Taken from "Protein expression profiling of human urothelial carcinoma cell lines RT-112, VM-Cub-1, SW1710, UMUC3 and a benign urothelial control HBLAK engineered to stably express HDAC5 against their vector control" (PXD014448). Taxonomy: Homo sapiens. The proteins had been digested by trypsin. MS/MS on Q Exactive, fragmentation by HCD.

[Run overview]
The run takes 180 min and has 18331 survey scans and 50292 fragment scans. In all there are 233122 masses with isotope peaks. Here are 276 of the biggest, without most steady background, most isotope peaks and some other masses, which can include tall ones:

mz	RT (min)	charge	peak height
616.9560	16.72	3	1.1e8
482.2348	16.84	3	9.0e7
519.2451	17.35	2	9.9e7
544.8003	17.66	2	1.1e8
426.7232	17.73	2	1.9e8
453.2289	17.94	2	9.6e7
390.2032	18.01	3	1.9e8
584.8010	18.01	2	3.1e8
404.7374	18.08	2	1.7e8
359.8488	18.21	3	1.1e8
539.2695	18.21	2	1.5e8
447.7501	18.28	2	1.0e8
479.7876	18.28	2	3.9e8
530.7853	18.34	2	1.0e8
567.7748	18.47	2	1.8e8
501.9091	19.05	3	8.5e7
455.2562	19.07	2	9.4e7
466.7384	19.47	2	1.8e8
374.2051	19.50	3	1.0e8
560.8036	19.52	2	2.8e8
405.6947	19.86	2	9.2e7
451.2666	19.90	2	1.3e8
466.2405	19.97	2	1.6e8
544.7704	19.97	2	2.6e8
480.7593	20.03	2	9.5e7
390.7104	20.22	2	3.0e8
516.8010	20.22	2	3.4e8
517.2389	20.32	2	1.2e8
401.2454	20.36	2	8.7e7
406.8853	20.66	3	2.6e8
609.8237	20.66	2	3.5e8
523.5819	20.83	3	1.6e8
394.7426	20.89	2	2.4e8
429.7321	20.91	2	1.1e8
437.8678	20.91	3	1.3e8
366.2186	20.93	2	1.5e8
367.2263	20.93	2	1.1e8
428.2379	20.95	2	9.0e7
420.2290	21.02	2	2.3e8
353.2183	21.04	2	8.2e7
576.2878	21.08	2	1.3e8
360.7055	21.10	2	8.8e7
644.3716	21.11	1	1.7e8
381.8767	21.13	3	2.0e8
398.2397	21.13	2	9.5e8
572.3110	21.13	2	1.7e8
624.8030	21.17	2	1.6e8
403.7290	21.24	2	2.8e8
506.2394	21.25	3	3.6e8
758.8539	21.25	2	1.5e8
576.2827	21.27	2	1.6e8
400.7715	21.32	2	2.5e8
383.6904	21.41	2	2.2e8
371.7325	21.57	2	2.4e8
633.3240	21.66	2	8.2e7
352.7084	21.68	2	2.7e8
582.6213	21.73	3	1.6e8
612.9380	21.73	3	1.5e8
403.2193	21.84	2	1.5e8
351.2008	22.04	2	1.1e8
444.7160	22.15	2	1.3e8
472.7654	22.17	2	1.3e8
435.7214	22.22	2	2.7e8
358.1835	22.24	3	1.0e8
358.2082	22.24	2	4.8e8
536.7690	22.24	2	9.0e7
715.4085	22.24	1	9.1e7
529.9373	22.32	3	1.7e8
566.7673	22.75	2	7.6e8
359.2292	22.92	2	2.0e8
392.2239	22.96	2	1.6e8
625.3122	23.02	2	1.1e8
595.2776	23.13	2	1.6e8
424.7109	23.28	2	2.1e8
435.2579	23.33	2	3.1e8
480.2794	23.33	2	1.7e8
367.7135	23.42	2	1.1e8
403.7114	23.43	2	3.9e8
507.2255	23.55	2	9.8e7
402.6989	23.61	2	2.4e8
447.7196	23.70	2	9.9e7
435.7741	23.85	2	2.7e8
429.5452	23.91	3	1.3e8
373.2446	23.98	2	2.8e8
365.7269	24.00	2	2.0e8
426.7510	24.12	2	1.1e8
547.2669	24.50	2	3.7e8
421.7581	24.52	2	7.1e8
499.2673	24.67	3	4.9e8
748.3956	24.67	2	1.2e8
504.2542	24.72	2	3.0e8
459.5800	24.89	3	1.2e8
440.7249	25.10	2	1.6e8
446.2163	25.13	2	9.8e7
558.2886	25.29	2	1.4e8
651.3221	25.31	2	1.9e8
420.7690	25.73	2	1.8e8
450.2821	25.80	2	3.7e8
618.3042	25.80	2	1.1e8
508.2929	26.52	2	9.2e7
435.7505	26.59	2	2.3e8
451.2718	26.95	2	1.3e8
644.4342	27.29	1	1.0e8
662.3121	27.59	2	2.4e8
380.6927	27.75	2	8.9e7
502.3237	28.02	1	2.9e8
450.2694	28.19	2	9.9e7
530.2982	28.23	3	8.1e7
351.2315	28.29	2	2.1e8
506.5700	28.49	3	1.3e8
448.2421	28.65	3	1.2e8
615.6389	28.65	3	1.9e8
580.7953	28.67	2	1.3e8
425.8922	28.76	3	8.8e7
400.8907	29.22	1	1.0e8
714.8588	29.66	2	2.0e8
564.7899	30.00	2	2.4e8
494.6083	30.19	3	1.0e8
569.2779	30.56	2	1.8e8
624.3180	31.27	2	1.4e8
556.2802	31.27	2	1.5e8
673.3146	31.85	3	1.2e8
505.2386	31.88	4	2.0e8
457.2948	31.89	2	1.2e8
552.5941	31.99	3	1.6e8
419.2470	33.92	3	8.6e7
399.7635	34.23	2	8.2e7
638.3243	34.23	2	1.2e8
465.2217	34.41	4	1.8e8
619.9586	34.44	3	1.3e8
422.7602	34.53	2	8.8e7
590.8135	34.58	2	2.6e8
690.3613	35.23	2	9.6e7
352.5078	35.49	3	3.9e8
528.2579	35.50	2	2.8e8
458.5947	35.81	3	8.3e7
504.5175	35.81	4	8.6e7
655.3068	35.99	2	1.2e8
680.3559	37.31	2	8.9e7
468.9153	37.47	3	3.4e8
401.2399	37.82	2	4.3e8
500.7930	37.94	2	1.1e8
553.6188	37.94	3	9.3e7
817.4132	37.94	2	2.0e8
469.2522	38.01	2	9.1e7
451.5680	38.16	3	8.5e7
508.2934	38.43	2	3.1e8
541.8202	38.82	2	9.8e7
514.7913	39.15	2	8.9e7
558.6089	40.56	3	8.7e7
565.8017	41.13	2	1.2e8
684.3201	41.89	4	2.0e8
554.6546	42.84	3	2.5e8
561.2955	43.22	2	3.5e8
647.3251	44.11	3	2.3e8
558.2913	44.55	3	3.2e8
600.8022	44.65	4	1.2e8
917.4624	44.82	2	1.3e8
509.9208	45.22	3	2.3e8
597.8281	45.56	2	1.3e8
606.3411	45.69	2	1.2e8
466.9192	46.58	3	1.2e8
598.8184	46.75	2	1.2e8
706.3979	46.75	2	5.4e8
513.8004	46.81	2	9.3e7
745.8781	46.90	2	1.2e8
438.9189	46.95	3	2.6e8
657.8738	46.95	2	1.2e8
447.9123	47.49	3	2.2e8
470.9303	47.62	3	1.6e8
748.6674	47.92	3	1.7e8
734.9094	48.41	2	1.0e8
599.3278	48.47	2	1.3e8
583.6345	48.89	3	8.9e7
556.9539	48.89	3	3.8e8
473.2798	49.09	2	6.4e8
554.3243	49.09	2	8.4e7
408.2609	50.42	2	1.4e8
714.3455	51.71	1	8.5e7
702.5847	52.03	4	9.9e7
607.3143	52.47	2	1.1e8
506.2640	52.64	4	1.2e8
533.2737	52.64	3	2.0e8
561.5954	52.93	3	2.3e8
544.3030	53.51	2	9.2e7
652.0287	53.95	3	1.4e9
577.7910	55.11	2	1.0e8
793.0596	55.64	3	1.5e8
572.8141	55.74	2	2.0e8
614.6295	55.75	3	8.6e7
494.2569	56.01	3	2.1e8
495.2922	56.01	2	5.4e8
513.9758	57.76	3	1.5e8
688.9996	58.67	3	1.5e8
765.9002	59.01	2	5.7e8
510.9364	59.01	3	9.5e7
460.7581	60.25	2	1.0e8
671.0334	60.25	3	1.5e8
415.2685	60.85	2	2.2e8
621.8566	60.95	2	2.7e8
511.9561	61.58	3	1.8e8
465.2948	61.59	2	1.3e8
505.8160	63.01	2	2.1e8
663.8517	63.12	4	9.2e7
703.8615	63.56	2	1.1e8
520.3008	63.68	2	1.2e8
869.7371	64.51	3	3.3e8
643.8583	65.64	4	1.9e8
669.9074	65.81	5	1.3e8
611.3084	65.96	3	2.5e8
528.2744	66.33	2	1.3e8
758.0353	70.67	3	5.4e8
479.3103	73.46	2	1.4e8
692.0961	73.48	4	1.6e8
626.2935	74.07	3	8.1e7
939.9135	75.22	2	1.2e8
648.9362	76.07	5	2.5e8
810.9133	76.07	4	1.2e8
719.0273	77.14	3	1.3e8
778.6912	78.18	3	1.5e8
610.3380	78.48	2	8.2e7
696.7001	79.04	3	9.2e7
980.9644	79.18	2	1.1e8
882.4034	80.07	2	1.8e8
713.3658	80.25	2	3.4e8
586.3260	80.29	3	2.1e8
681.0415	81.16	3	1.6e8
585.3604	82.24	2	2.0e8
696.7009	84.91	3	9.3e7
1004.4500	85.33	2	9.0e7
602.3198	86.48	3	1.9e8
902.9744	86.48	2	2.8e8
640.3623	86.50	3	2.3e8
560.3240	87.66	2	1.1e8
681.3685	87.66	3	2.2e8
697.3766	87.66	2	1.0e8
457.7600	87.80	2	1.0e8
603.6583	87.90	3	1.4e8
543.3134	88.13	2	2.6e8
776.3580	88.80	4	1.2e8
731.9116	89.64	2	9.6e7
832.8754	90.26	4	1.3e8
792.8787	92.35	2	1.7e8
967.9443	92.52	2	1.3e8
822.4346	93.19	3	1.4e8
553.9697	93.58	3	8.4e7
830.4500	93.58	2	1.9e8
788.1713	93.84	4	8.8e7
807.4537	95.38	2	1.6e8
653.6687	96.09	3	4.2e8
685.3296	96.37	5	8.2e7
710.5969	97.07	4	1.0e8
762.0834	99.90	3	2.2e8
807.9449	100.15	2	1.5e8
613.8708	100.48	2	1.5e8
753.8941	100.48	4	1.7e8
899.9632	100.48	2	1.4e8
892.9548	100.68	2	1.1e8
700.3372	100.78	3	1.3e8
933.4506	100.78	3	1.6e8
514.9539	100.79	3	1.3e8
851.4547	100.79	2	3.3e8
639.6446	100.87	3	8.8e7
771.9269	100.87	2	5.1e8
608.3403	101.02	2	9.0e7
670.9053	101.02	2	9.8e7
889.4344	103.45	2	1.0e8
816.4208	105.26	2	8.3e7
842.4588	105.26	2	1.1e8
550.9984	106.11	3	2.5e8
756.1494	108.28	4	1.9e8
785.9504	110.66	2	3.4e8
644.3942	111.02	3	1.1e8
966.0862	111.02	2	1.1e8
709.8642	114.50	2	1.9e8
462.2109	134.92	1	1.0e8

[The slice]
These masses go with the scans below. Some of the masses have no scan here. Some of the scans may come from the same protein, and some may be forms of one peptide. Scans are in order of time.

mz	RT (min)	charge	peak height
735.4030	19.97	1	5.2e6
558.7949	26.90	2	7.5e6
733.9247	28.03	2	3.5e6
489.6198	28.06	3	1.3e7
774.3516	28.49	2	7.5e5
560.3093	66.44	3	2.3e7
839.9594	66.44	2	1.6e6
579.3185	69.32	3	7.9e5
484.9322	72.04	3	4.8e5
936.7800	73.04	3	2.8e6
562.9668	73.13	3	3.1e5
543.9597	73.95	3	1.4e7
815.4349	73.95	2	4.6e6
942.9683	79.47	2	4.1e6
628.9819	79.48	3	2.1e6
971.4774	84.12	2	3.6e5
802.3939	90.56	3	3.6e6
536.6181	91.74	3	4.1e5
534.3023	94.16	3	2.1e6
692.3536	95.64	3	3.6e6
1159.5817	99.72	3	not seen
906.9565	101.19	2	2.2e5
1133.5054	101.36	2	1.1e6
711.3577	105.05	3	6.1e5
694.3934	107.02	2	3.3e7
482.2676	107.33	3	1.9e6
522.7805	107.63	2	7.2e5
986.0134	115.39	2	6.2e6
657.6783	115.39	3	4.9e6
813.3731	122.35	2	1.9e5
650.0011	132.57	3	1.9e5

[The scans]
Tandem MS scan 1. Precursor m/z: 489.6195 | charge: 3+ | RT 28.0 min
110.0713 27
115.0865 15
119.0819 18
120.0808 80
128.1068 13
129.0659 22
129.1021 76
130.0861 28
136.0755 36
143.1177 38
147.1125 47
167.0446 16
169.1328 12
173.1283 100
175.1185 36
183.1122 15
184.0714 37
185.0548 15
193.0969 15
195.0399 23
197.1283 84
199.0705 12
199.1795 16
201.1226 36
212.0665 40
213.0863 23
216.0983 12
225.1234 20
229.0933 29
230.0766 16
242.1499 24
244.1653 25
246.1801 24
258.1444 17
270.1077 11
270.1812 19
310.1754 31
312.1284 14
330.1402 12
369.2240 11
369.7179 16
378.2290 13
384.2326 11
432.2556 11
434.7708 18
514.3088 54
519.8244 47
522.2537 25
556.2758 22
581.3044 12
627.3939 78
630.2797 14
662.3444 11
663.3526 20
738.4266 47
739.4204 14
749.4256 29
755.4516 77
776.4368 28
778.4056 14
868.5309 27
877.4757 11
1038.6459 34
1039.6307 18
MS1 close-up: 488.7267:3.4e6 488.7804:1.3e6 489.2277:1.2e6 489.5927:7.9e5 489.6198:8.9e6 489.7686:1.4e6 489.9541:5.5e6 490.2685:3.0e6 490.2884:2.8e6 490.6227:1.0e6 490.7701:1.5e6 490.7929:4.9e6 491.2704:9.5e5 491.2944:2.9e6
Proposed sequence: NNTVGLIQLNRPK
Match confidence: confident
Peak annotations: 627.3939 is y5, 755.4516 is y6, 129.1021 is y1-H2O, 514.3088 is y4, 147.1125 is y1, 519.8244 is y9^2, 738.4266 is y6-NH3, 212.0665 is b2-NH3, 1038.6459 is y9, 229.0933 is b2, 130.0861 is y1-NH3, 868.5309 is y7, 244.1653 is y2, 270.1812 is int(VGL), 434.7708 is y7^2, 258.1444 is int(TVG), 369.7179 is y6-NH3^2, 312.1284 is b3-H2O, 378.2290 is y6^2, 330.1402 is b3, 581.3044 is b6-H2O, 384.2326 is int(LNR)

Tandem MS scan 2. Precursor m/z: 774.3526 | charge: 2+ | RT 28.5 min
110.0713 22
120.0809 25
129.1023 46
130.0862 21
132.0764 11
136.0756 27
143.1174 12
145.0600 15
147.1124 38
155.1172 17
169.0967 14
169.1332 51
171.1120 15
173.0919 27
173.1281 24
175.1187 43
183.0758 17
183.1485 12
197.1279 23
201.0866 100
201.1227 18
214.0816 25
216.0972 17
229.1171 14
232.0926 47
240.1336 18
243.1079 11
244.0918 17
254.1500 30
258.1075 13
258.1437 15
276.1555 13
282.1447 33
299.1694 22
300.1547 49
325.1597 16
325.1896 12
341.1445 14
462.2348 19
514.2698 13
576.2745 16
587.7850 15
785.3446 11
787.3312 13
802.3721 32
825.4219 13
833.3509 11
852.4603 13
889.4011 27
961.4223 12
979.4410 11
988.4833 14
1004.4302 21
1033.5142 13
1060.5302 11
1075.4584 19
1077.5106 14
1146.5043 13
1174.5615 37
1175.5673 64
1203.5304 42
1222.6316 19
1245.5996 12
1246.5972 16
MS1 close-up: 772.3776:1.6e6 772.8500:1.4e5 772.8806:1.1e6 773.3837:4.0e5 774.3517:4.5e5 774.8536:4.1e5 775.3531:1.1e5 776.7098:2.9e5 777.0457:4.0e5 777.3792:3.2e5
Proposed sequence: SGSIGAADSPENWEK
Match confidence: confident
Peak annotations: 232.0926 is b3, 129.1023 is y1-H2O, 1203.5304 is y11, 147.1124 is y1, 802.3721 is y6, 889.4011 is y7, 214.0816 is b3-H2O, 130.0862 is y1-NH3, 1004.4302 is y8, 462.2348 is y3, 1075.4584 is y9, 576.2745 is y4, 258.1437 is y2-H2O, 145.0600 is b2, 341.1445 is int(PEN), 258.1075 is int(AAD), 276.1555 is y2, 1146.5043 is y10, 785.3446 is y6-NH3

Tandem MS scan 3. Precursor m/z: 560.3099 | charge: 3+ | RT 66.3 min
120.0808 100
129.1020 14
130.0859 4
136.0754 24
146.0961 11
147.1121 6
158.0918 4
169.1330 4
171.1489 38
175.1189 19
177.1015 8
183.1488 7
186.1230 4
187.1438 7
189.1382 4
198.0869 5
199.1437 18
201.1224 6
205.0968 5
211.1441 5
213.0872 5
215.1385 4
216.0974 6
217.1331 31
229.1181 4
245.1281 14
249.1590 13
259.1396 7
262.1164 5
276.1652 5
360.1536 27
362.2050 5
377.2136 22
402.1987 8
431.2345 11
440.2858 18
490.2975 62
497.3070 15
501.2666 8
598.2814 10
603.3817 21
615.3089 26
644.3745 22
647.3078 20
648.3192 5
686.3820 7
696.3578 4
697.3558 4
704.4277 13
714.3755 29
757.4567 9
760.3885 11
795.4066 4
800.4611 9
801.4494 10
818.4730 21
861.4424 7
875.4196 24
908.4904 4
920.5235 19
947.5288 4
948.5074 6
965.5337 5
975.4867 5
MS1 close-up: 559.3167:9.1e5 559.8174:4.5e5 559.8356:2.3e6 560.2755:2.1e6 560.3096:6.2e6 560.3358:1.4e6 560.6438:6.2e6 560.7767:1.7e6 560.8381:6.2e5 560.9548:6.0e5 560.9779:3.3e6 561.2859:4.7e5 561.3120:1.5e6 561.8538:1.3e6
Proposed sequence: KGTDVNVFNTILTTR
Match confidence: confident
Peak annotations: 120.0808 is imm F, 490.2975 is y4, 714.3755 is b7, 615.3089 is b6, 377.2136 is y3, 603.3817 is y5, 818.4730 is y7, 175.1189 is y1, 704.4277 is y6, 598.2814 is b6-NH3, 801.4494 is y7-NH3, 800.4611 is y7-H2O, 501.2666 is b5, 402.1987 is b4, 187.1438 is int(TI-CO), 259.1396 is y2-NH3, 686.3820 is a7, 861.4424 is b8, 948.5074 is y8-NH3, 216.0974 is int(NT), 276.1652 is y2, 198.0869 is int(NT-H2O), 262.1164 is int(FN), 965.5337 is y8, 975.4867 is b9, 158.0918 is y1-NH3, 697.3558 is b7-NH3, 186.1230 is b2, 215.1385 is int(TI), 947.5288 is y8-H2O, 696.3578 is b7-H2O
Another precursor seems to contribute: VVYIFGPPVK (2+), giving 147.1121 is y1, 199.1437 is b2, 362.2050 is b3, 440.2858 is y4, 497.3070 is y5, 644.3745 is y6, 757.4567 is y7, 920.5235 is y8

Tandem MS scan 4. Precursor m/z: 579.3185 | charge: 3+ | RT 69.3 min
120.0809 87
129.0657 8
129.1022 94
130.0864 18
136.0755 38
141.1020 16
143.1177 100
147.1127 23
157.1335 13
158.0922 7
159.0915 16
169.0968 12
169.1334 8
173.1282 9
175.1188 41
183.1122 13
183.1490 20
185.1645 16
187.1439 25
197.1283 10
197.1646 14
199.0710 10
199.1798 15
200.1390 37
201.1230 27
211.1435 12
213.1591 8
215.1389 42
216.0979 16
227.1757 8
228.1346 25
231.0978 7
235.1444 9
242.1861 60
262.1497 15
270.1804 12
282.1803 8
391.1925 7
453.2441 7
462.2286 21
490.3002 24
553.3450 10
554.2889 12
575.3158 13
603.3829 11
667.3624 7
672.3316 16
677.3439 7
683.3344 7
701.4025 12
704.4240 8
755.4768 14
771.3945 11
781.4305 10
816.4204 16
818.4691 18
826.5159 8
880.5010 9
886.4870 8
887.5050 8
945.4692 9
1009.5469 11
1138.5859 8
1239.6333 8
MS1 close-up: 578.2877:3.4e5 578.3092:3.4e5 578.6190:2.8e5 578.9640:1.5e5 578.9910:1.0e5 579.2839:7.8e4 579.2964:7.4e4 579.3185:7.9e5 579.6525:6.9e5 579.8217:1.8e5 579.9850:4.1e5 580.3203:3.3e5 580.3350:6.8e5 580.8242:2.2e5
Proposed sequence: (cam)-KGTDVNVFNTILTTR
Match confidence: possible
Competing matches: KGTD(cam)VNVFNTILTTR (unlikely); K(cam)GTDVNVFNTILTTR (unlikely)
The fragments leave the site open.
Peak annotations for the first candidate: 120.0809 is imm F, 175.1188 is y1, 490.3002 is y4, 818.4691 is y7, 672.3316 is b6, 603.3829 is y5, 771.3945 is b7, 704.4240 is y6, 158.0922 is y1-NH3

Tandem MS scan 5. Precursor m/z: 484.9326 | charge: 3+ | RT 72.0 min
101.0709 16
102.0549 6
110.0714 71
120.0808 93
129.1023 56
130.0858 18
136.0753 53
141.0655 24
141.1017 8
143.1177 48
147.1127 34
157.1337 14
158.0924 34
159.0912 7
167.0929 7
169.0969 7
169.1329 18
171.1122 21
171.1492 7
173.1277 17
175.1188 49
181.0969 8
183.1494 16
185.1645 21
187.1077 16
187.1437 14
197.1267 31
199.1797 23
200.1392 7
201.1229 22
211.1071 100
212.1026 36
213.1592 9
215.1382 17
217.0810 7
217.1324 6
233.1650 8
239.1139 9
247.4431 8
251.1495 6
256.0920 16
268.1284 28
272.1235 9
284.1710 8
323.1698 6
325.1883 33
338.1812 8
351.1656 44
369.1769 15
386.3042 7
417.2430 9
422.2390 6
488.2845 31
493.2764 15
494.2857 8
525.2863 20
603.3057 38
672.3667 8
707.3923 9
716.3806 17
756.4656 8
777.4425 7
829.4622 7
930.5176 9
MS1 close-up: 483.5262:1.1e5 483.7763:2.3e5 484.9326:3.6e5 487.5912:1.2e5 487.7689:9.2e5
Proposed sequence: NASIHTLLDALER
Match confidence: confident
Peak annotations: 110.0714 is imm H, 175.1188 is y1, 603.3057 is y5, 158.0924 is a2, 488.2845 is y4, 525.2863 is y9-H2O^2, 716.3806 is y6, 256.0920 is b3-NH3, 369.1769 is b4-NH3, 930.5176 is y8, 417.2430 is y3, 338.1812 is int(SIH), 829.4622 is y7, 102.0549 is imm E

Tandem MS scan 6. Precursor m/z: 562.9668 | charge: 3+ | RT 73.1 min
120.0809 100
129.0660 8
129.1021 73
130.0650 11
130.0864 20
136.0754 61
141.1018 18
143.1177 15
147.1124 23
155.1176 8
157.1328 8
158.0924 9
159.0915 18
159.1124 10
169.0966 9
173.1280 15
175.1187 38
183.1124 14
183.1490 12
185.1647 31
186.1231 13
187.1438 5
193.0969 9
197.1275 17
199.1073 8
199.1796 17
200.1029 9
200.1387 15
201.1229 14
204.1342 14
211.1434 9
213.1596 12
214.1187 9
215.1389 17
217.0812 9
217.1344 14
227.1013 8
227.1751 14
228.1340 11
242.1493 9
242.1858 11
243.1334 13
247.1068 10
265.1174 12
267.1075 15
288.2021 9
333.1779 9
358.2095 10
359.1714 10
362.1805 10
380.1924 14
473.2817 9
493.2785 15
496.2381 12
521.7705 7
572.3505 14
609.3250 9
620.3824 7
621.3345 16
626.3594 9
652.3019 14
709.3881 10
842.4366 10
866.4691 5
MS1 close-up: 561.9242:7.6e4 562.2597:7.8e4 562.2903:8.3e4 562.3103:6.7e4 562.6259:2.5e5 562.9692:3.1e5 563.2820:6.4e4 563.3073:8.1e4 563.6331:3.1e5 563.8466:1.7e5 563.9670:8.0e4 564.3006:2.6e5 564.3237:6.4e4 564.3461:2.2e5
Proposed sequence: HELLQPFNVLYE(cam)K
Match confidence: likely
Peak annotations: 120.0809 is imm F, 129.1021 is y1-H2O, 136.0754 is imm Y, 147.1124 is y1, 130.0864 is y1-NH3, 621.3345 is b5, 267.1075 is b2, 493.2785 is b4, 380.1924 is b3, 496.2381 is y3, 362.1805 is b3-H2O, 359.1714 is int(PFN), 609.3250 is y4, 333.1779 is y2

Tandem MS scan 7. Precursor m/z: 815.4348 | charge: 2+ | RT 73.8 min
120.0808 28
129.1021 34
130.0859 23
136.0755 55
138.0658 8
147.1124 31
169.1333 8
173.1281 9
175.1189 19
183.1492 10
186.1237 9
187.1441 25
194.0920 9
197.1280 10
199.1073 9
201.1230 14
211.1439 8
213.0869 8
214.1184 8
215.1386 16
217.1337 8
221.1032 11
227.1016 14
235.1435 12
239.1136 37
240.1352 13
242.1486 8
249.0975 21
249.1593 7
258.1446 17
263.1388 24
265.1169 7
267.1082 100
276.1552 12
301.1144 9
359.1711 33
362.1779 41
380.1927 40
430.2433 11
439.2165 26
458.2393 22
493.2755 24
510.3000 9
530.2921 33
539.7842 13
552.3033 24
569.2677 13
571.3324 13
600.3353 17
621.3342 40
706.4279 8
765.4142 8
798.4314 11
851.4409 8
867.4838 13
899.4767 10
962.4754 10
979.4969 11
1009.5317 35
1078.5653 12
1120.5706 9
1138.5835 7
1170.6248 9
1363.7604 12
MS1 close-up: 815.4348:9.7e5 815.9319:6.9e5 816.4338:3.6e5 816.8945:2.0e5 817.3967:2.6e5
Proposed sequence: HELLQPFNVLYEK
Match confidence: confident
Peak annotations: 267.1082 is b2, 136.0755 is imm Y, 362.1779 is b3-H2O, 621.3342 is b5, 380.1927 is b3, 239.1136 is a2, 1009.5317 is y8, 129.1021 is y1-H2O, 359.1711 is int(PFN), 147.1124 is y1, 120.0808 is imm F, 439.2165 is y3, 493.2755 is b4, 552.3033 is y4, 130.0859 is y1-NH3, 458.2393 is int(PFNV), 249.0975 is b2-H2O, 258.1446 is y2-H2O, 539.7842 is b9^2, 276.1552 is y2, 1078.5653 is b9, 1363.7604 is y11, 979.4969 is b8, 962.4754 is b8-NH3, 1120.5706 is y9-NH3, 186.1237 is int(NV-CO), 765.4142 is y6, 242.1486 is int(LQ), 214.1184 is int(NV)

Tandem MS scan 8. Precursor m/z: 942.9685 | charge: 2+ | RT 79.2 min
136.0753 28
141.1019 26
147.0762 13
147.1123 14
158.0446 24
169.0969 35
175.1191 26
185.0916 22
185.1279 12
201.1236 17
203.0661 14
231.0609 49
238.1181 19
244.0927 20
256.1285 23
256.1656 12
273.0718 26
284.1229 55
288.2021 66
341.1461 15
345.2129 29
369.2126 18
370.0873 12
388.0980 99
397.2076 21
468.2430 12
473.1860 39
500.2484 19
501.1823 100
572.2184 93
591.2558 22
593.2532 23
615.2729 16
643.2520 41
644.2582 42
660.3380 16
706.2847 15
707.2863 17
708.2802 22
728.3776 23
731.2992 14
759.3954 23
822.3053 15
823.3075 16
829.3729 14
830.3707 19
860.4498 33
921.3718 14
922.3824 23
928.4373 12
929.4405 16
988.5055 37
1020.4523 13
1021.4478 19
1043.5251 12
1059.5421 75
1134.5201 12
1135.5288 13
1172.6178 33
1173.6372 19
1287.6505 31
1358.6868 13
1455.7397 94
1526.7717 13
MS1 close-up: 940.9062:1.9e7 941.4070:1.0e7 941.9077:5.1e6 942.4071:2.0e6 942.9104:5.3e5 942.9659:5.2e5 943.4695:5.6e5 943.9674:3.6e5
Proposed sequence: SSSPAPADIAQTVQEDLR
Match confidence: confident
Peak annotations: 1455.7397 is y13, 1059.5421 is y9, 288.2021 is y2, 284.1229 is int(PAD), 988.5055 is y8, 1172.6178 is y10, 860.4498 is y7, 1287.6505 is y11, 175.1191 is y1, 728.3776 is y13^2, 759.3954 is y6, 256.1285 is int(SPA), 397.2076 is int(PADI), 244.0927 is b3-H2O, 238.1181 is int(SPA-H2O), 660.3380 is y5, 341.1461 is b4-H2O, 147.0762 is a2, 1526.7717 is y14, 1358.6868 is y12, 468.2430 is int(PADIA)

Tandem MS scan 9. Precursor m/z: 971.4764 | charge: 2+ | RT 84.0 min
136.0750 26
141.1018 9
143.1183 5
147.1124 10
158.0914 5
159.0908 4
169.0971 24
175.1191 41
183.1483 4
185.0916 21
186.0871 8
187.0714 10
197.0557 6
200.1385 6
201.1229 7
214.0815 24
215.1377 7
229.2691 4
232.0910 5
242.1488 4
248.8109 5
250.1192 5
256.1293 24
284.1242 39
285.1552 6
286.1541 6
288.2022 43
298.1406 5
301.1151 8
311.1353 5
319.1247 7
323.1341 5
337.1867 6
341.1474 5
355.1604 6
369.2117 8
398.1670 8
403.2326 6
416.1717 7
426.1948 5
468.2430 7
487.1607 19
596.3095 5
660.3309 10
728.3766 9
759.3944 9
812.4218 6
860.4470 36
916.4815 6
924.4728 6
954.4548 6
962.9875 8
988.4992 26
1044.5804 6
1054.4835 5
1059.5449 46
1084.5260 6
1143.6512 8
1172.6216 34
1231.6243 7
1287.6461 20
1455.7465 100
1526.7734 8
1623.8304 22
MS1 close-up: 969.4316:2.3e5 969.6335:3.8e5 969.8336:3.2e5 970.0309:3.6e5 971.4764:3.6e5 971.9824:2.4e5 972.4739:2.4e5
Against scan 8, this peptide measures about 57.02 Da heavier. The peaks in common include scan 8's y7, y8, y9, y10, y11, y13, y13^2 and y14.
Proposed sequence: (cam)-SSSPAPADIAQTVQEDLR
Match confidence: likely
Peak annotations: 1455.7465 is y13, 1059.5449 is y9, 288.2022 is y2, 175.1191 is y1, 284.1242 is int(PAD), 860.4470 is y7, 1172.6216 is y10, 988.4992 is y8, 214.0815 is b2-H2O, 169.0971 is int(PA), 256.1293 is int(SPA), 1623.8304 is y15, 185.0916 is int(SP), 1287.6461 is y11, 660.3309 is y5, 187.0714 is int(AD), 759.3944 is y6, 728.3766 is y13^2, 141.1018 is int(PA-CO), 1526.7734 is y14, 301.1151 is b3-H2O, 398.1670 is b4-H2O, 416.1717 is b4, 468.2430 is int(PADIA), 201.1229 is int(TV), 319.1247 is b3, 355.1604 is int(APAD), 337.1867 is int(PAPA), 954.4548 is b10, 812.4218 is y15^2, 403.2326 is y3, 158.0914 is y1-NH3, 232.0910 is b2

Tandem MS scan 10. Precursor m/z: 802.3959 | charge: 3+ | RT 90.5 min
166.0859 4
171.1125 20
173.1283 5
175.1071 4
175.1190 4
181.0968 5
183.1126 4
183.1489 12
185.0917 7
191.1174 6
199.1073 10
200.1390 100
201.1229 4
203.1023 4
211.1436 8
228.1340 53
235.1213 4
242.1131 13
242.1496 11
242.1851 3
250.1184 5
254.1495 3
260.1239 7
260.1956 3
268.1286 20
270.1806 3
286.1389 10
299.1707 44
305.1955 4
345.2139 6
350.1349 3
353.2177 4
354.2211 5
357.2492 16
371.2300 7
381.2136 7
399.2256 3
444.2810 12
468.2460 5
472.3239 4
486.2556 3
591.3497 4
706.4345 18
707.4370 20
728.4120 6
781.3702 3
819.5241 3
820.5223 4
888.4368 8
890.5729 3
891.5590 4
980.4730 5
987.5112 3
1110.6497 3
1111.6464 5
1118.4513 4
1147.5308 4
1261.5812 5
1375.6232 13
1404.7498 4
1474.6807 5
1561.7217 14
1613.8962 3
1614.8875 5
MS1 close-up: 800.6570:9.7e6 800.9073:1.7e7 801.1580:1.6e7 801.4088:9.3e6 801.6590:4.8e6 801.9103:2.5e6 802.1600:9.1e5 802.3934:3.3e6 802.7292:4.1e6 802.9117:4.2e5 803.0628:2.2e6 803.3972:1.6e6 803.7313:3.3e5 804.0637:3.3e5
Proposed sequence: (cam)-GIAFPTSISVNNC(cam)VC(cam)HFSPLK
Match confidence: likely
Peak annotations: 200.1390 is a2, 228.1340 is b2, 299.1707 is b3, 268.1286 is int(PTS-H2O), 171.1125 is int(PT-CO), 357.2492 is y3, 1561.7217 is y13, 1375.6232 is y11, 183.1489 is int(PL-CO), 444.2810 is y4, 286.1389 is int(PTS), 199.1073 is int(PT), 888.4368 is y7, 211.1436 is int(PL), 185.0917 is int(SP), 728.4120 is y6, 1261.5812 is y10, 980.4730 is y17^2, 173.1283 is int(SI-CO), 1474.6807 is y12, 181.0968 is int(PT-H2O), 591.3497 is y5, 201.1229 is int(SI), 183.1126 is int(SI-H2O), 1147.5308 is y9, 486.2556 is int(PTSIS), 399.2256 is int(PTSI), 781.3702 is y13^2, 987.5112 is y8, 260.1956 is y2, 242.1851 is y2-H2O

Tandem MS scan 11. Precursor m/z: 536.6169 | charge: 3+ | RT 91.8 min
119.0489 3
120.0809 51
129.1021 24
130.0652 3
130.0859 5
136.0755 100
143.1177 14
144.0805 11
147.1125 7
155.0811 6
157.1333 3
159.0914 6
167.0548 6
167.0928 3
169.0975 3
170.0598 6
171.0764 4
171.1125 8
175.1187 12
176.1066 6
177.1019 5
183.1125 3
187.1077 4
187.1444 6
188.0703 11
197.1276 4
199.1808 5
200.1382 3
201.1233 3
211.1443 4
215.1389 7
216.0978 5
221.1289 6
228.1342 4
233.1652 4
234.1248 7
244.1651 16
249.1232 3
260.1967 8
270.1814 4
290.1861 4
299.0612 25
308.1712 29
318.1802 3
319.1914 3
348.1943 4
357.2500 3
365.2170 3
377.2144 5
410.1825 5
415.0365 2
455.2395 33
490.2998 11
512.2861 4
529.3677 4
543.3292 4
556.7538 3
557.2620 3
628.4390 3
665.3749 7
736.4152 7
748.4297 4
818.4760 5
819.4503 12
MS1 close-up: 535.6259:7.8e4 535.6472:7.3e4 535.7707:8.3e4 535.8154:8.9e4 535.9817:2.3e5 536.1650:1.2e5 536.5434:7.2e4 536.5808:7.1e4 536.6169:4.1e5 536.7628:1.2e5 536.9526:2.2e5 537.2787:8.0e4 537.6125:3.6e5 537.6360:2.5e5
Proposed sequence: (cam)-GTDVNVFNTILTTR
Match confidence: possible
Peak annotations: 120.0809 is imm F, 175.1187 is y1, 490.2998 is y4, 216.0978 is b2, 818.4760 is y7, 377.2144 is y3

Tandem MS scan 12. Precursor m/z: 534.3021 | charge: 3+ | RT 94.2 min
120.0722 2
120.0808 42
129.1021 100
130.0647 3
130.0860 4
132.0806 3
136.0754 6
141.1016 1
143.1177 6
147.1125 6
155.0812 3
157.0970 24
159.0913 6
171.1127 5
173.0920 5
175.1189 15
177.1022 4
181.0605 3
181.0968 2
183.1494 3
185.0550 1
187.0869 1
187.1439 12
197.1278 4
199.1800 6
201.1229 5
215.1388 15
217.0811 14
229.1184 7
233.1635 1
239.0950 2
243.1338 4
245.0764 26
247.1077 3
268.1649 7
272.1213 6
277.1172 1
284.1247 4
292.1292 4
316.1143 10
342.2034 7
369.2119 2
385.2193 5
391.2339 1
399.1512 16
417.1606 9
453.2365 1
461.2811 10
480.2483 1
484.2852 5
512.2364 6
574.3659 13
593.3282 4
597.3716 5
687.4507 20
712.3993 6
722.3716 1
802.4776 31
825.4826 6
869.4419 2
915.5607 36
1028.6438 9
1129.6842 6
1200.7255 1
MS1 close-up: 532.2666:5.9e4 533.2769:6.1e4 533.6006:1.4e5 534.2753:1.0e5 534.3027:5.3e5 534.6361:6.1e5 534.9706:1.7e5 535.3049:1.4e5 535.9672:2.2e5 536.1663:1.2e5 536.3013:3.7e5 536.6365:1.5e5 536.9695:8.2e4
Proposed sequence: GVDEATIIDILTK(cam)R
Match confidence: likely
Peak annotations: 129.1021 is a2, 915.5607 is y7, 802.4776 is y6, 245.0764 is int(DE), 157.0970 is b2, 687.4507 is y5, 175.1189 is y1, 215.1388 is int(TI), 217.0811 is int(DE-CO), 574.3659 is y4, 187.1439 is int(TI-CO), 461.2811 is y3, 316.1143 is int(DEA), 1028.6438 is y8, 417.1606 is int(DEAT), 229.1184 is int(ID), 342.2034 is int(IID), 272.1213 is b3, 1129.6842 is y9, 201.1229 is int(ID-CO), 173.0920 is int(AT), 197.1278 is int(TI-H2O), 155.0812 is int(AT-H2O), 1200.7255 is y10

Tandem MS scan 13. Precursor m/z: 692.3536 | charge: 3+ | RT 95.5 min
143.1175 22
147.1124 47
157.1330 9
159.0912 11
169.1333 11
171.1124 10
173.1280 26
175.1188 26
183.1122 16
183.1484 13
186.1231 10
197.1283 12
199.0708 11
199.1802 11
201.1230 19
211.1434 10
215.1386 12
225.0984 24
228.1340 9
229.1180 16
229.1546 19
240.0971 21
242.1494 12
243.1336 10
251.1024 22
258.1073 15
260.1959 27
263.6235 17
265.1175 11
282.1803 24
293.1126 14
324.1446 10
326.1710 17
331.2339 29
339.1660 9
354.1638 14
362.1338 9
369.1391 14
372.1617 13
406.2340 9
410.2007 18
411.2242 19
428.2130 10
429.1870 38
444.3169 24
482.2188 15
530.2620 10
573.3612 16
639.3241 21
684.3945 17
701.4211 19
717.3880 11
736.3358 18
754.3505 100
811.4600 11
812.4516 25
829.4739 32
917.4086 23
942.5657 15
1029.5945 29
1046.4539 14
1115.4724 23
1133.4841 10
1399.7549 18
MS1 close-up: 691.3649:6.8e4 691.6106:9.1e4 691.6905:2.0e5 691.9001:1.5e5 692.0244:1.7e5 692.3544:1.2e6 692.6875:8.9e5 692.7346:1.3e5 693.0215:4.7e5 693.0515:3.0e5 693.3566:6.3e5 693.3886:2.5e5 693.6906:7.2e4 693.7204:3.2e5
Proposed sequence: HSFGPLDYESLQQELALK
Match confidence: confident
Peak annotations: 754.3505 is b7, 147.1124 is y1, 429.1870 is b4, 829.4739 is y7, 1029.5945 is y9, 331.2339 is y3, 260.1959 is y2, 173.1280 is int(SL-CO), 812.4516 is y7-NH3, 444.3169 is y4, 225.0984 is b2, 1115.4724 is b10-H2O, 917.4086 is b8, 639.3241 is b6, 240.0971 is int(QE-H2O), 701.4211 is y6, 201.1230 is int(SL), 736.3358 is b7-H2O, 263.6235 is b5^2, 684.3945 is y6-NH3, 326.1710 is int(PLD), 183.1122 is int(SL-H2O), 573.3612 is y5, 229.1180 is int(LD), 942.5657 is y8, 258.1073 is int(QE), 1046.4539 is b9, 293.1126 is int(YE), 183.1484 is int(PL-CO), 372.1617 is b3, 215.1386 is int(EL-CO), 242.1494 is int(LQ), 811.4600 is y7-H2O, 265.1175 is int(YE-CO), 1133.4841 is b10, 211.1434 is int(PL), 243.1336 is int(EL), 406.2340 is y7-H2O^2

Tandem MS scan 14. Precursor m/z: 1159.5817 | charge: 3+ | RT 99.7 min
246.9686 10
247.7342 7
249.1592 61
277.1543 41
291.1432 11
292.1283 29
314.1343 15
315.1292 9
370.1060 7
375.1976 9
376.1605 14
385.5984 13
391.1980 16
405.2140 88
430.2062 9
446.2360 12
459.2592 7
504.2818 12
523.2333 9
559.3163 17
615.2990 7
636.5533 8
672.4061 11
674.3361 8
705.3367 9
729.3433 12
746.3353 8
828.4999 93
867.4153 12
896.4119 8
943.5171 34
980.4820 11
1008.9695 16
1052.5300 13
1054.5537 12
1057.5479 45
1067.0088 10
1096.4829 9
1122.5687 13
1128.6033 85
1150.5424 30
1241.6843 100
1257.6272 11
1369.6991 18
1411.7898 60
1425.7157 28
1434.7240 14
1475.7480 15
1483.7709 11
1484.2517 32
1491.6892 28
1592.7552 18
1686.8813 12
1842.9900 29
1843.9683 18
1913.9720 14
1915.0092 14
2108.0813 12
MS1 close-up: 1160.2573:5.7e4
Proposed sequence: not identified

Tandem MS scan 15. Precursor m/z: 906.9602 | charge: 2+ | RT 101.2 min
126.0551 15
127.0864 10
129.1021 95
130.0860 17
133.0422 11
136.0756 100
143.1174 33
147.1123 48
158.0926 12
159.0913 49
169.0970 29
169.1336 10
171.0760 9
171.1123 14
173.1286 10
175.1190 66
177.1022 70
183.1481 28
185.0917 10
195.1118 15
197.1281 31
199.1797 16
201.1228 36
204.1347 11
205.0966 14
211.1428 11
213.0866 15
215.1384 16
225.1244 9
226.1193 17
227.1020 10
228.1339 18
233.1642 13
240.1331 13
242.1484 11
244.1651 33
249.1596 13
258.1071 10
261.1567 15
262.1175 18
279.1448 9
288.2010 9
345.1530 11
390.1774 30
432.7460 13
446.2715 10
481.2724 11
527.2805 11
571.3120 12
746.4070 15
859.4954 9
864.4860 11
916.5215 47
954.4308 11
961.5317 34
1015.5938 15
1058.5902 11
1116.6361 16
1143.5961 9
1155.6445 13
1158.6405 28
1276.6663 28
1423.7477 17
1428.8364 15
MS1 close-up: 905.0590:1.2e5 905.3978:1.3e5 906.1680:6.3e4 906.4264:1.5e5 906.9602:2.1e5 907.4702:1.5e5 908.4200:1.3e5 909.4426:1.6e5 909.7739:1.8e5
Proposed sequence: (cam)-FGQFC(cam)TVGILINSGSR
Match confidence: probable
Peak annotations: 177.1022 is a1, 175.1190 is y1, 916.5215 is y9, 390.1774 is b3, 1276.6663 is y12, 262.1175 is b2, 1423.7477 is y13, 1116.6361 is y11, 746.4070 is y7, 1015.5938 is y10, 205.0966 is b1, 158.0926 is y1-NH3, 954.4308 is b8, 133.0422 is imm C(cam), 859.4954 is y8

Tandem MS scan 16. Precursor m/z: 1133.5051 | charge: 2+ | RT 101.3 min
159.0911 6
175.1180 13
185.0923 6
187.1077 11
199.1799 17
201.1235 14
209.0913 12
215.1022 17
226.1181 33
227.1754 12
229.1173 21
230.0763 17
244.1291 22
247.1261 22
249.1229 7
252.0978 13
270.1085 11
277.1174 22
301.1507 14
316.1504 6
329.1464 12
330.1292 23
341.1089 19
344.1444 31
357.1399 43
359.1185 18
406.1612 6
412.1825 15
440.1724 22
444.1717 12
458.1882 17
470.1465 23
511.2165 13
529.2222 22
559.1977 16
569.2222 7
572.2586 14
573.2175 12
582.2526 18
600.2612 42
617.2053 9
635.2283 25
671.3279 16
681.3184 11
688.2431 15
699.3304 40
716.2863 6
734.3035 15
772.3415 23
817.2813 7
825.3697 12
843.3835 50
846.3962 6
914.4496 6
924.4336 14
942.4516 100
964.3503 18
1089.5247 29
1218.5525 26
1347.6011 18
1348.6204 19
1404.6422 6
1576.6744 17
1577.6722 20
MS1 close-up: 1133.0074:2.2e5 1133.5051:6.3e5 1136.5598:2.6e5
Proposed sequence: PSGDTAAVFEEGGDVDDLLDMI
Match confidence: probable
Peak annotations: 357.1399 is b4, 600.2612 is b7, 699.3304 is b8, 226.1181 is int(TAA-H2O), 344.1444 is int(DDL), 330.1292 is int(DVD), 529.2222 is b6, 440.1724 is b5-H2O, 244.1291 is int(TAA), 359.1185 is int(EGGD), 582.2526 is b7-H2O, 230.0763 is int(GGD), 458.1882 is b5, 511.2165 is b6-H2O, 329.1464 is a4, 681.3184 is b8-H2O, 406.1612 is int(FEE), 846.3962 is b9, 185.0923 is b2

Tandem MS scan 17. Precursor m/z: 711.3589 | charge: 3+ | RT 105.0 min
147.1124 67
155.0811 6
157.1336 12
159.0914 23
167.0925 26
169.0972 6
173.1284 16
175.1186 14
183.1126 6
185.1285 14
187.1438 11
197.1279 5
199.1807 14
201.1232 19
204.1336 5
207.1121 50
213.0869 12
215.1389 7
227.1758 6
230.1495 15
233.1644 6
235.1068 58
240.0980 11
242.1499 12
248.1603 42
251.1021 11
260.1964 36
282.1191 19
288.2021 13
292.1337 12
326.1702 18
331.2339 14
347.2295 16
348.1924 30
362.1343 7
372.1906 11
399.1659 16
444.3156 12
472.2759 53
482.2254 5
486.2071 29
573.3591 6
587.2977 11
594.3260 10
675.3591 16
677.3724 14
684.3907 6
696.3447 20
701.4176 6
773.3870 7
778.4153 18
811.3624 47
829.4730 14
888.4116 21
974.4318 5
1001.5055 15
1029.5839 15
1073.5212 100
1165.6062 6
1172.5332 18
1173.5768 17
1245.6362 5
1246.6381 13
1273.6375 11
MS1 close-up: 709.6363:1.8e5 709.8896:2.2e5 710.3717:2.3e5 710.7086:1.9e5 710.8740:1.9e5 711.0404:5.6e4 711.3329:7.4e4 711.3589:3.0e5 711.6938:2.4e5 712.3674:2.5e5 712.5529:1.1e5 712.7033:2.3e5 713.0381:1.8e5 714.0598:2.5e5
Against scan 13, the neutral mass is about 57.02 Da heavier. Recurring here: that scan's y1, y2, y3, y4, y5, y6, y7 and y9. Moved by the same mass, divided by the ion's charge: scan 13's b2 to 282.1191, b4 to 486.2071, b5^2 to 292.1337, b6 to 696.3447, b7 to 811.3624.
Proposed sequence: (cam)-HSFGPLDYESLQQELALK
Match confidence: possible
Competing matches: H(cam)SFGPLDYESLQQELALK (unlikely)
The fragments leave the site open.
Peak annotations for the first candidate: 147.1124 is y1, 811.3624 is b7, 260.1964 is y2, 486.2071 is b4, 167.0925 is a1, 696.3447 is b6, 282.1191 is b2, 326.1702 is int(PLD), 1029.5839 is y9, 829.4730 is y7, 331.2339 is y3, 444.3156 is y4, 292.1337 is b5^2, 573.3591 is y5, 701.4176 is y6, 684.3907 is y6-NH3, 974.4318 is b8

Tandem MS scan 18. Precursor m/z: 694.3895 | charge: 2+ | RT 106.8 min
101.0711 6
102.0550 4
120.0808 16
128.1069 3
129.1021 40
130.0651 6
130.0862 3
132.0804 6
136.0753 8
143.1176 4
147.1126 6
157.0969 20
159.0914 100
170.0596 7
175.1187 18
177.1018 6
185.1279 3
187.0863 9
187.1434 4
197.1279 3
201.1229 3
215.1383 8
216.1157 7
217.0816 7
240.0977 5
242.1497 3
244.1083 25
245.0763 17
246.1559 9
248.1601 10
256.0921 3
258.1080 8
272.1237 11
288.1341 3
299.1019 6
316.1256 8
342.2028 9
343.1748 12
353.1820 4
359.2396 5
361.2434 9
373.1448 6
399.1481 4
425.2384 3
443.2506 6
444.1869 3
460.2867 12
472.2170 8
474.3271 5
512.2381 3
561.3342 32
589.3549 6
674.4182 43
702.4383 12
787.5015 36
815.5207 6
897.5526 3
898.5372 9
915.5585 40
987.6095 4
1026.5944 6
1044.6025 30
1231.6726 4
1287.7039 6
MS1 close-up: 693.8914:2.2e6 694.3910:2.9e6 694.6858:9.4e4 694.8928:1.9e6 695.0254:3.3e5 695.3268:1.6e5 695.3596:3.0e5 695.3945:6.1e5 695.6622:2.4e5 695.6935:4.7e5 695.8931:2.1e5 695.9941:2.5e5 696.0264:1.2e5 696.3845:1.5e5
Proposed sequence: GVDEATIIDILTK
Match confidence: confident
Peak annotations: 129.1021 is a2, 157.0969 is b2, 702.4383 is y6, 272.1237 is b3, 248.1601 is y2, 361.2434 is y3, 147.1126 is y1, 815.5207 is y7, 589.3549 is y5, 474.3271 is y4, 987.6095 is y9, 102.0550 is imm E, 1231.6726 is y11, 130.0862 is y1-NH3

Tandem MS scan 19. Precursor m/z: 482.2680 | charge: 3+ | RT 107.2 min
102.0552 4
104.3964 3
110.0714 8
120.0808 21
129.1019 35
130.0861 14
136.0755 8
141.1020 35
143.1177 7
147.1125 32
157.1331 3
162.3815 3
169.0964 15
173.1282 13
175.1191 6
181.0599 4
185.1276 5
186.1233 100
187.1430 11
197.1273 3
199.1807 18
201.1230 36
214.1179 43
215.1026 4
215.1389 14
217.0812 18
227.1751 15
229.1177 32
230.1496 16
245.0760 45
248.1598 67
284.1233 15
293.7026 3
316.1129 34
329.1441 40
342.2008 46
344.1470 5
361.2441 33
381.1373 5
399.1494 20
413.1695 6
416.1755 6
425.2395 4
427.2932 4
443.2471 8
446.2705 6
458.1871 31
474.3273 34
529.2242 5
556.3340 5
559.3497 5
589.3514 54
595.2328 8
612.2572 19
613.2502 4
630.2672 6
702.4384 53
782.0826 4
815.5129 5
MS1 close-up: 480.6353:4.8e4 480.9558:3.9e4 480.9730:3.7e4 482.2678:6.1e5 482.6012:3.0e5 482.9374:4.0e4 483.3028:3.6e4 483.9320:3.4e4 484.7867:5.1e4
Relative to scan 18, the neutral mass is about 57.02 Da heavier. The peaks in common include that scan's y1, y2, y3, y4, y5 and y6. Shifted by that mass: that scan's b2 to 214.1179, b3 to 329.1441.
Proposed sequence: (cam)-GVDEATIIDILTK
Match confidence: likely
Peak annotations: 186.1233 is a2, 248.1598 is y2, 589.3514 is y5, 702.4384 is y6, 342.2008 is int(IID), 245.0760 is int(DE), 214.1179 is b2, 329.1441 is b3, 201.1230 is int(ID-CO), 129.1019 is y1-H2O, 474.3273 is y4, 316.1129 is int(DEA), 361.2441 is y3, 229.1177 is int(ID), 147.1125 is y1, 458.1871 is b4, 612.2572 is b6-H2O, 217.0812 is int(DE-CO), 199.1807 is int(II-CO), 230.1496 is y2-H2O, 227.1751 is int(II), 215.1389 is int(TI), 130.0861 is y1-NH3, 187.1430 is int(TI-CO), 443.2471 is int(TIID), 630.2672 is b6, 529.2242 is b5, 344.1470 is int(VDE), 102.0552 is imm E, 215.1026 is int(VD), 197.1273 is int(TI-H2O)

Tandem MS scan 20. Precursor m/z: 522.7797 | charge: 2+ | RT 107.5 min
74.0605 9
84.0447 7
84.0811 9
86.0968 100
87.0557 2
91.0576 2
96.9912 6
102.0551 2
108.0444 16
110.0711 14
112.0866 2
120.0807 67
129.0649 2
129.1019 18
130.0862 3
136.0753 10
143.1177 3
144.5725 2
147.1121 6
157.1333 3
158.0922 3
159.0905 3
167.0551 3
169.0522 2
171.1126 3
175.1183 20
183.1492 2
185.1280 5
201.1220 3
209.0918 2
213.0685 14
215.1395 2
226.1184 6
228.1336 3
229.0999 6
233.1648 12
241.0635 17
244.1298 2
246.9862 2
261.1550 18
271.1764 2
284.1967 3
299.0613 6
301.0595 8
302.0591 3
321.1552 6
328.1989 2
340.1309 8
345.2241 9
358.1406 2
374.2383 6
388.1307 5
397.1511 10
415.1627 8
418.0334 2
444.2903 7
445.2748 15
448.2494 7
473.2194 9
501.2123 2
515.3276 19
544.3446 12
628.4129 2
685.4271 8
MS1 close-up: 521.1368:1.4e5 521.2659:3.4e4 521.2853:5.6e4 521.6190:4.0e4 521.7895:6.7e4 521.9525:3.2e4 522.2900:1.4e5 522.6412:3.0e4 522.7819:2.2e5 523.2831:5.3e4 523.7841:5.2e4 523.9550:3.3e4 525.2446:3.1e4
Proposed sequence: C(pyrocam)PFIVALNK
Match confidence: likely
Peak annotations: 86.0968 is imm L/I, 120.0807 is imm F, 261.1550 is y2, 129.1019 is y1-H2O, 241.0635 is b2, 445.2748 is y4, 213.0685 is a2, 544.3446 is y5, 473.2194 is a4, 84.0811 is imm K-NH3, 147.1121 is y1, 374.2383 is y3, 185.1280 is int(AL), 388.1307 is b3, 171.1126 is int(VA), 143.1177 is int(VA-CO), 284.1967 is int(IVA), 157.1333 is int(AL-CO), 130.0862 is y1-NH3, 228.1336 is int(LN), 87.0557 is imm N, 244.1298 is y2-NH3, 501.2123 is b4

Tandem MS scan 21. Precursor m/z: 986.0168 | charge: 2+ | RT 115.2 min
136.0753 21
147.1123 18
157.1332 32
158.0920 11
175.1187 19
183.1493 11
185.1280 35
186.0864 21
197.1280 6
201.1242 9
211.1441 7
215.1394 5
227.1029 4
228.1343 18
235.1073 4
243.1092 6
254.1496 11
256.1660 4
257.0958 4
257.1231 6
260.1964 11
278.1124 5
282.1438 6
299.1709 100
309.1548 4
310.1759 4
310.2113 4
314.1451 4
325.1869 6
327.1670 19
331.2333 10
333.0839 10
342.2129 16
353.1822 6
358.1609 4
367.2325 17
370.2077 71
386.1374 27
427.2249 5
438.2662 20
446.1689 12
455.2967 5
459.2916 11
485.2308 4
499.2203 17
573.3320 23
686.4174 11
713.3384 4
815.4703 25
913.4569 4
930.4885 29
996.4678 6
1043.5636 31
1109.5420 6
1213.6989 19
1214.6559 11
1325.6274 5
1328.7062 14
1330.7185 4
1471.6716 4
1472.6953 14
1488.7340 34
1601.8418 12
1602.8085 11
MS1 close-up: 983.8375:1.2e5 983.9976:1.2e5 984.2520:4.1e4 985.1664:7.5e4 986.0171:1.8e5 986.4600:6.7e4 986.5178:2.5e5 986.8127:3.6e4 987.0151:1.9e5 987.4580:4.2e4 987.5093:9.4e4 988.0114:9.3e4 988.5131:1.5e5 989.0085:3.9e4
Proposed sequence: ALNALC(cam)DGLIDELNQALK
Match confidence: confident
Peak annotations: 299.1709 is b3, 370.2077 is b4, 185.1280 is b2, 1488.7340 is y13, 157.1332 is a2, 1043.5636 is y9, 930.4885 is y8, 573.3320 is y5, 186.0864 is int(NA), 147.1123 is y1, 228.1343 is int(LN), 342.2129 is a4, 1328.7062 is y12, 446.1689 is int(LC(cam)DG), 158.0920 is int(NA-CO), 686.4174 is y6, 459.2916 is y4, 260.1964 is y2, 331.2333 is y3, 333.0839 is int(C(cam)DG), 282.1438 is b3-NH3, 353.1822 is b4-NH3, 243.1092 is int(NQ), 485.2308 is int(ELNQ), 314.1451 is int(NQA), 358.1609 is int(IDE), 913.4569 is y8-NH3

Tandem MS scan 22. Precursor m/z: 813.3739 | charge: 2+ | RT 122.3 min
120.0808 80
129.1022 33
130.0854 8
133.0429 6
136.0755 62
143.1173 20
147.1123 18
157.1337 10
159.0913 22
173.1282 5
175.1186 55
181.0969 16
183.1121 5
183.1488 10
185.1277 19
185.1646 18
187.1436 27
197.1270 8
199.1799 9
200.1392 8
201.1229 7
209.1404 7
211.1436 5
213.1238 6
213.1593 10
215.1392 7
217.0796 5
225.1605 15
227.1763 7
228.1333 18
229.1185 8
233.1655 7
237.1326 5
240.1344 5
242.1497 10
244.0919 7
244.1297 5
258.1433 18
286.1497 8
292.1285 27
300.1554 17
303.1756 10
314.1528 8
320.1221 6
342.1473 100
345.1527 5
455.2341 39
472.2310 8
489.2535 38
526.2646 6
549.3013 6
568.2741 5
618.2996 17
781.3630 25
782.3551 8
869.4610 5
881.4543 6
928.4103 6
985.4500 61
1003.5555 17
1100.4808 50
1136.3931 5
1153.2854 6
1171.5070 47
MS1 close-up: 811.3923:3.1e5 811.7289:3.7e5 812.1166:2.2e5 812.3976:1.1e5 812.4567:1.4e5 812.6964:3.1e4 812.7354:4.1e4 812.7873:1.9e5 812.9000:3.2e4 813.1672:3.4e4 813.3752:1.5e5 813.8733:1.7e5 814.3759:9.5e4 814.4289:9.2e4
Proposed sequence: C(pyrocam)VVLADGFYEWQR
Match confidence: likely
Peak annotations: 342.1473 is b3, 120.0808 is imm F, 136.0755 is imm Y, 985.4500 is y7, 175.1186 is y1, 1100.4808 is y8, 1171.5070 is y9, 455.2341 is b4, 489.2535 is y3, 781.3630 is y5, 159.0913 is imm W, 185.1277 is int(LA), 185.1646 is int(VL-CO), 618.2996 is y4, 300.1554 is int(LAD), 213.1593 is int(VL), 157.1337 is int(LA-CO), 303.1756 is y2, 314.1528 is a3, 286.1497 is y2-NH3, 472.2310 is y3-NH3, 244.0919 is int(ADG), 526.2646 is b5, 320.1221 is int(DGF)

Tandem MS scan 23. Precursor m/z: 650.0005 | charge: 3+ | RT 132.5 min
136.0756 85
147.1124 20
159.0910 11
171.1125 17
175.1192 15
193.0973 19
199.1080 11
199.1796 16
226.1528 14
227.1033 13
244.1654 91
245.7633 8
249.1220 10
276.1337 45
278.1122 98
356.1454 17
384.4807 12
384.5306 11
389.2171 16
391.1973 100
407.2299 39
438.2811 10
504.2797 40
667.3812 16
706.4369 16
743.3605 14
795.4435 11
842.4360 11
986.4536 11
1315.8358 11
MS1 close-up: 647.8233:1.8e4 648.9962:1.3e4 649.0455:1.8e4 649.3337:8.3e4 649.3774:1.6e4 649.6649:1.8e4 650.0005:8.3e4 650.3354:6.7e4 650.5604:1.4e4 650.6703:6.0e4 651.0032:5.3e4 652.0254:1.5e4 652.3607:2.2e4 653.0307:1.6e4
Proposed sequence: (cam)-YGLIPEEFFQFLYPK
Match confidence: likely
Peak annotations: 391.1973 is b3, 278.1122 is b2, 244.1654 is y2, 136.0756 is imm Y, 276.1337 is int(FQ), 504.2797 is b4, 407.2299 is y3, 147.1124 is y1, 193.0973 is a1, 356.1454 is int(PEE), 171.1125 is int(GL), 389.2171 is y3-H2O, 667.3812 is y5, 226.1528 is y2-H2O, 227.1033 is int(PE), 795.4435 is y6, 199.1080 is int(PE-CO)

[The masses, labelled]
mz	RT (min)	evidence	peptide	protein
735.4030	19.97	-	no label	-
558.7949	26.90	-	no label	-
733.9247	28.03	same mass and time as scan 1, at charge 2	NNTVGLIQLNRPK	ECHS1
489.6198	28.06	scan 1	NNTVGLIQLNRPK	ECHS1
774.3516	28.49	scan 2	SGSIGAADSPENWEK	HMCES
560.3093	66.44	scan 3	KGTDVNVFNTILTTR	ANXA1
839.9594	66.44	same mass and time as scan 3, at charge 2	KGTDVNVFNTILTTR	ANXA1
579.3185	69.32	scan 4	(cam)-KGTDVNVFNTILTTR (only a guess)	ANXA1, if the peptide is right
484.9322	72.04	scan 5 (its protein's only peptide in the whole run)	NASIHTLLDALER	TNFRSF10A (rests on one peptide)
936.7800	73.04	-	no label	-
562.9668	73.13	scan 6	HELLQPFNVLYE(cam)K (uncertain)	PA2G4, if the peptide is right
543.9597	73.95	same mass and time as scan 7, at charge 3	HELLQPFNVLYEK	PA2G4
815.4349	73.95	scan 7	HELLQPFNVLYEK	PA2G4
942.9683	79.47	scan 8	SSSPAPADIAQTVQEDLR	G3BP1
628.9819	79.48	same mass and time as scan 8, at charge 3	SSSPAPADIAQTVQEDLR	G3BP1
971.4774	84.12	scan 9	(cam)-SSSPAPADIAQTVQEDLR (uncertain)	G3BP1, if the peptide is right
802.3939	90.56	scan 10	(cam)-GIAFPTSISVNNC(cam)VC(cam)HFSPLK (uncertain)	PA2G4, if the peptide is right
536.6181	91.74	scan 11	(cam)-GTDVNVFNTILTTR (only a guess)	ANXA1, if the peptide is right
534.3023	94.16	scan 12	GVDEATIIDILTK(cam)R (uncertain)	ANXA1, if the peptide is right
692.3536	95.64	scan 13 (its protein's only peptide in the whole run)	HSFGPLDYESLQQELALK	GLS (rests on one peptide)
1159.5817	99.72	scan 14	no label	-
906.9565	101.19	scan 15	(cam)-FGQFC(cam)TVGILINSGSR	PMPCA
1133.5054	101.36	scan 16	PSGDTAAVFEEGGDVDDLLDMI	XRCC5
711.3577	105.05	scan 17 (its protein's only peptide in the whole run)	(cam)-HSFGPLDYESLQQELALK (uncertain)	GLS, if the peptide is right (rests on one peptide)
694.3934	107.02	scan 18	GVDEATIIDILTK	ANXA1
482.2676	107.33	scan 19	(cam)-GVDEATIIDILTK (uncertain)	ANXA1, if the peptide is right
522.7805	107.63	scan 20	C(pyrocam)PFIVALNK (uncertain)	EIF5B, if the peptide is right
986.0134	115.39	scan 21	ALNALC(cam)DGLIDELNQALK	ECHS1
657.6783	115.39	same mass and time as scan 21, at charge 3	ALNALC(cam)DGLIDELNQALK	ECHS1
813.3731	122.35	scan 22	C(pyrocam)VVLADGFYEWQR (uncertain)	HMCES, if the peptide is right
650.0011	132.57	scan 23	(cam)-YGLIPEEFFQFLYPK (uncertain)	ATP5PB, if the peptide is right

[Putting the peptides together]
- Scans 1 and 21: 2 peptides of Enoyl-CoA hydratase, mitochondrial (ECHS1, P30084). These scans cover residues 44-74 of its 290 residues.
- Scans 3 and 18: 2 peptides of Annexin A1 (ANXA1, P04083). These scans cover residues 59-71 and 214-228 of its 346 residues. Scans 4, 11, 12 and 19 may belong here too.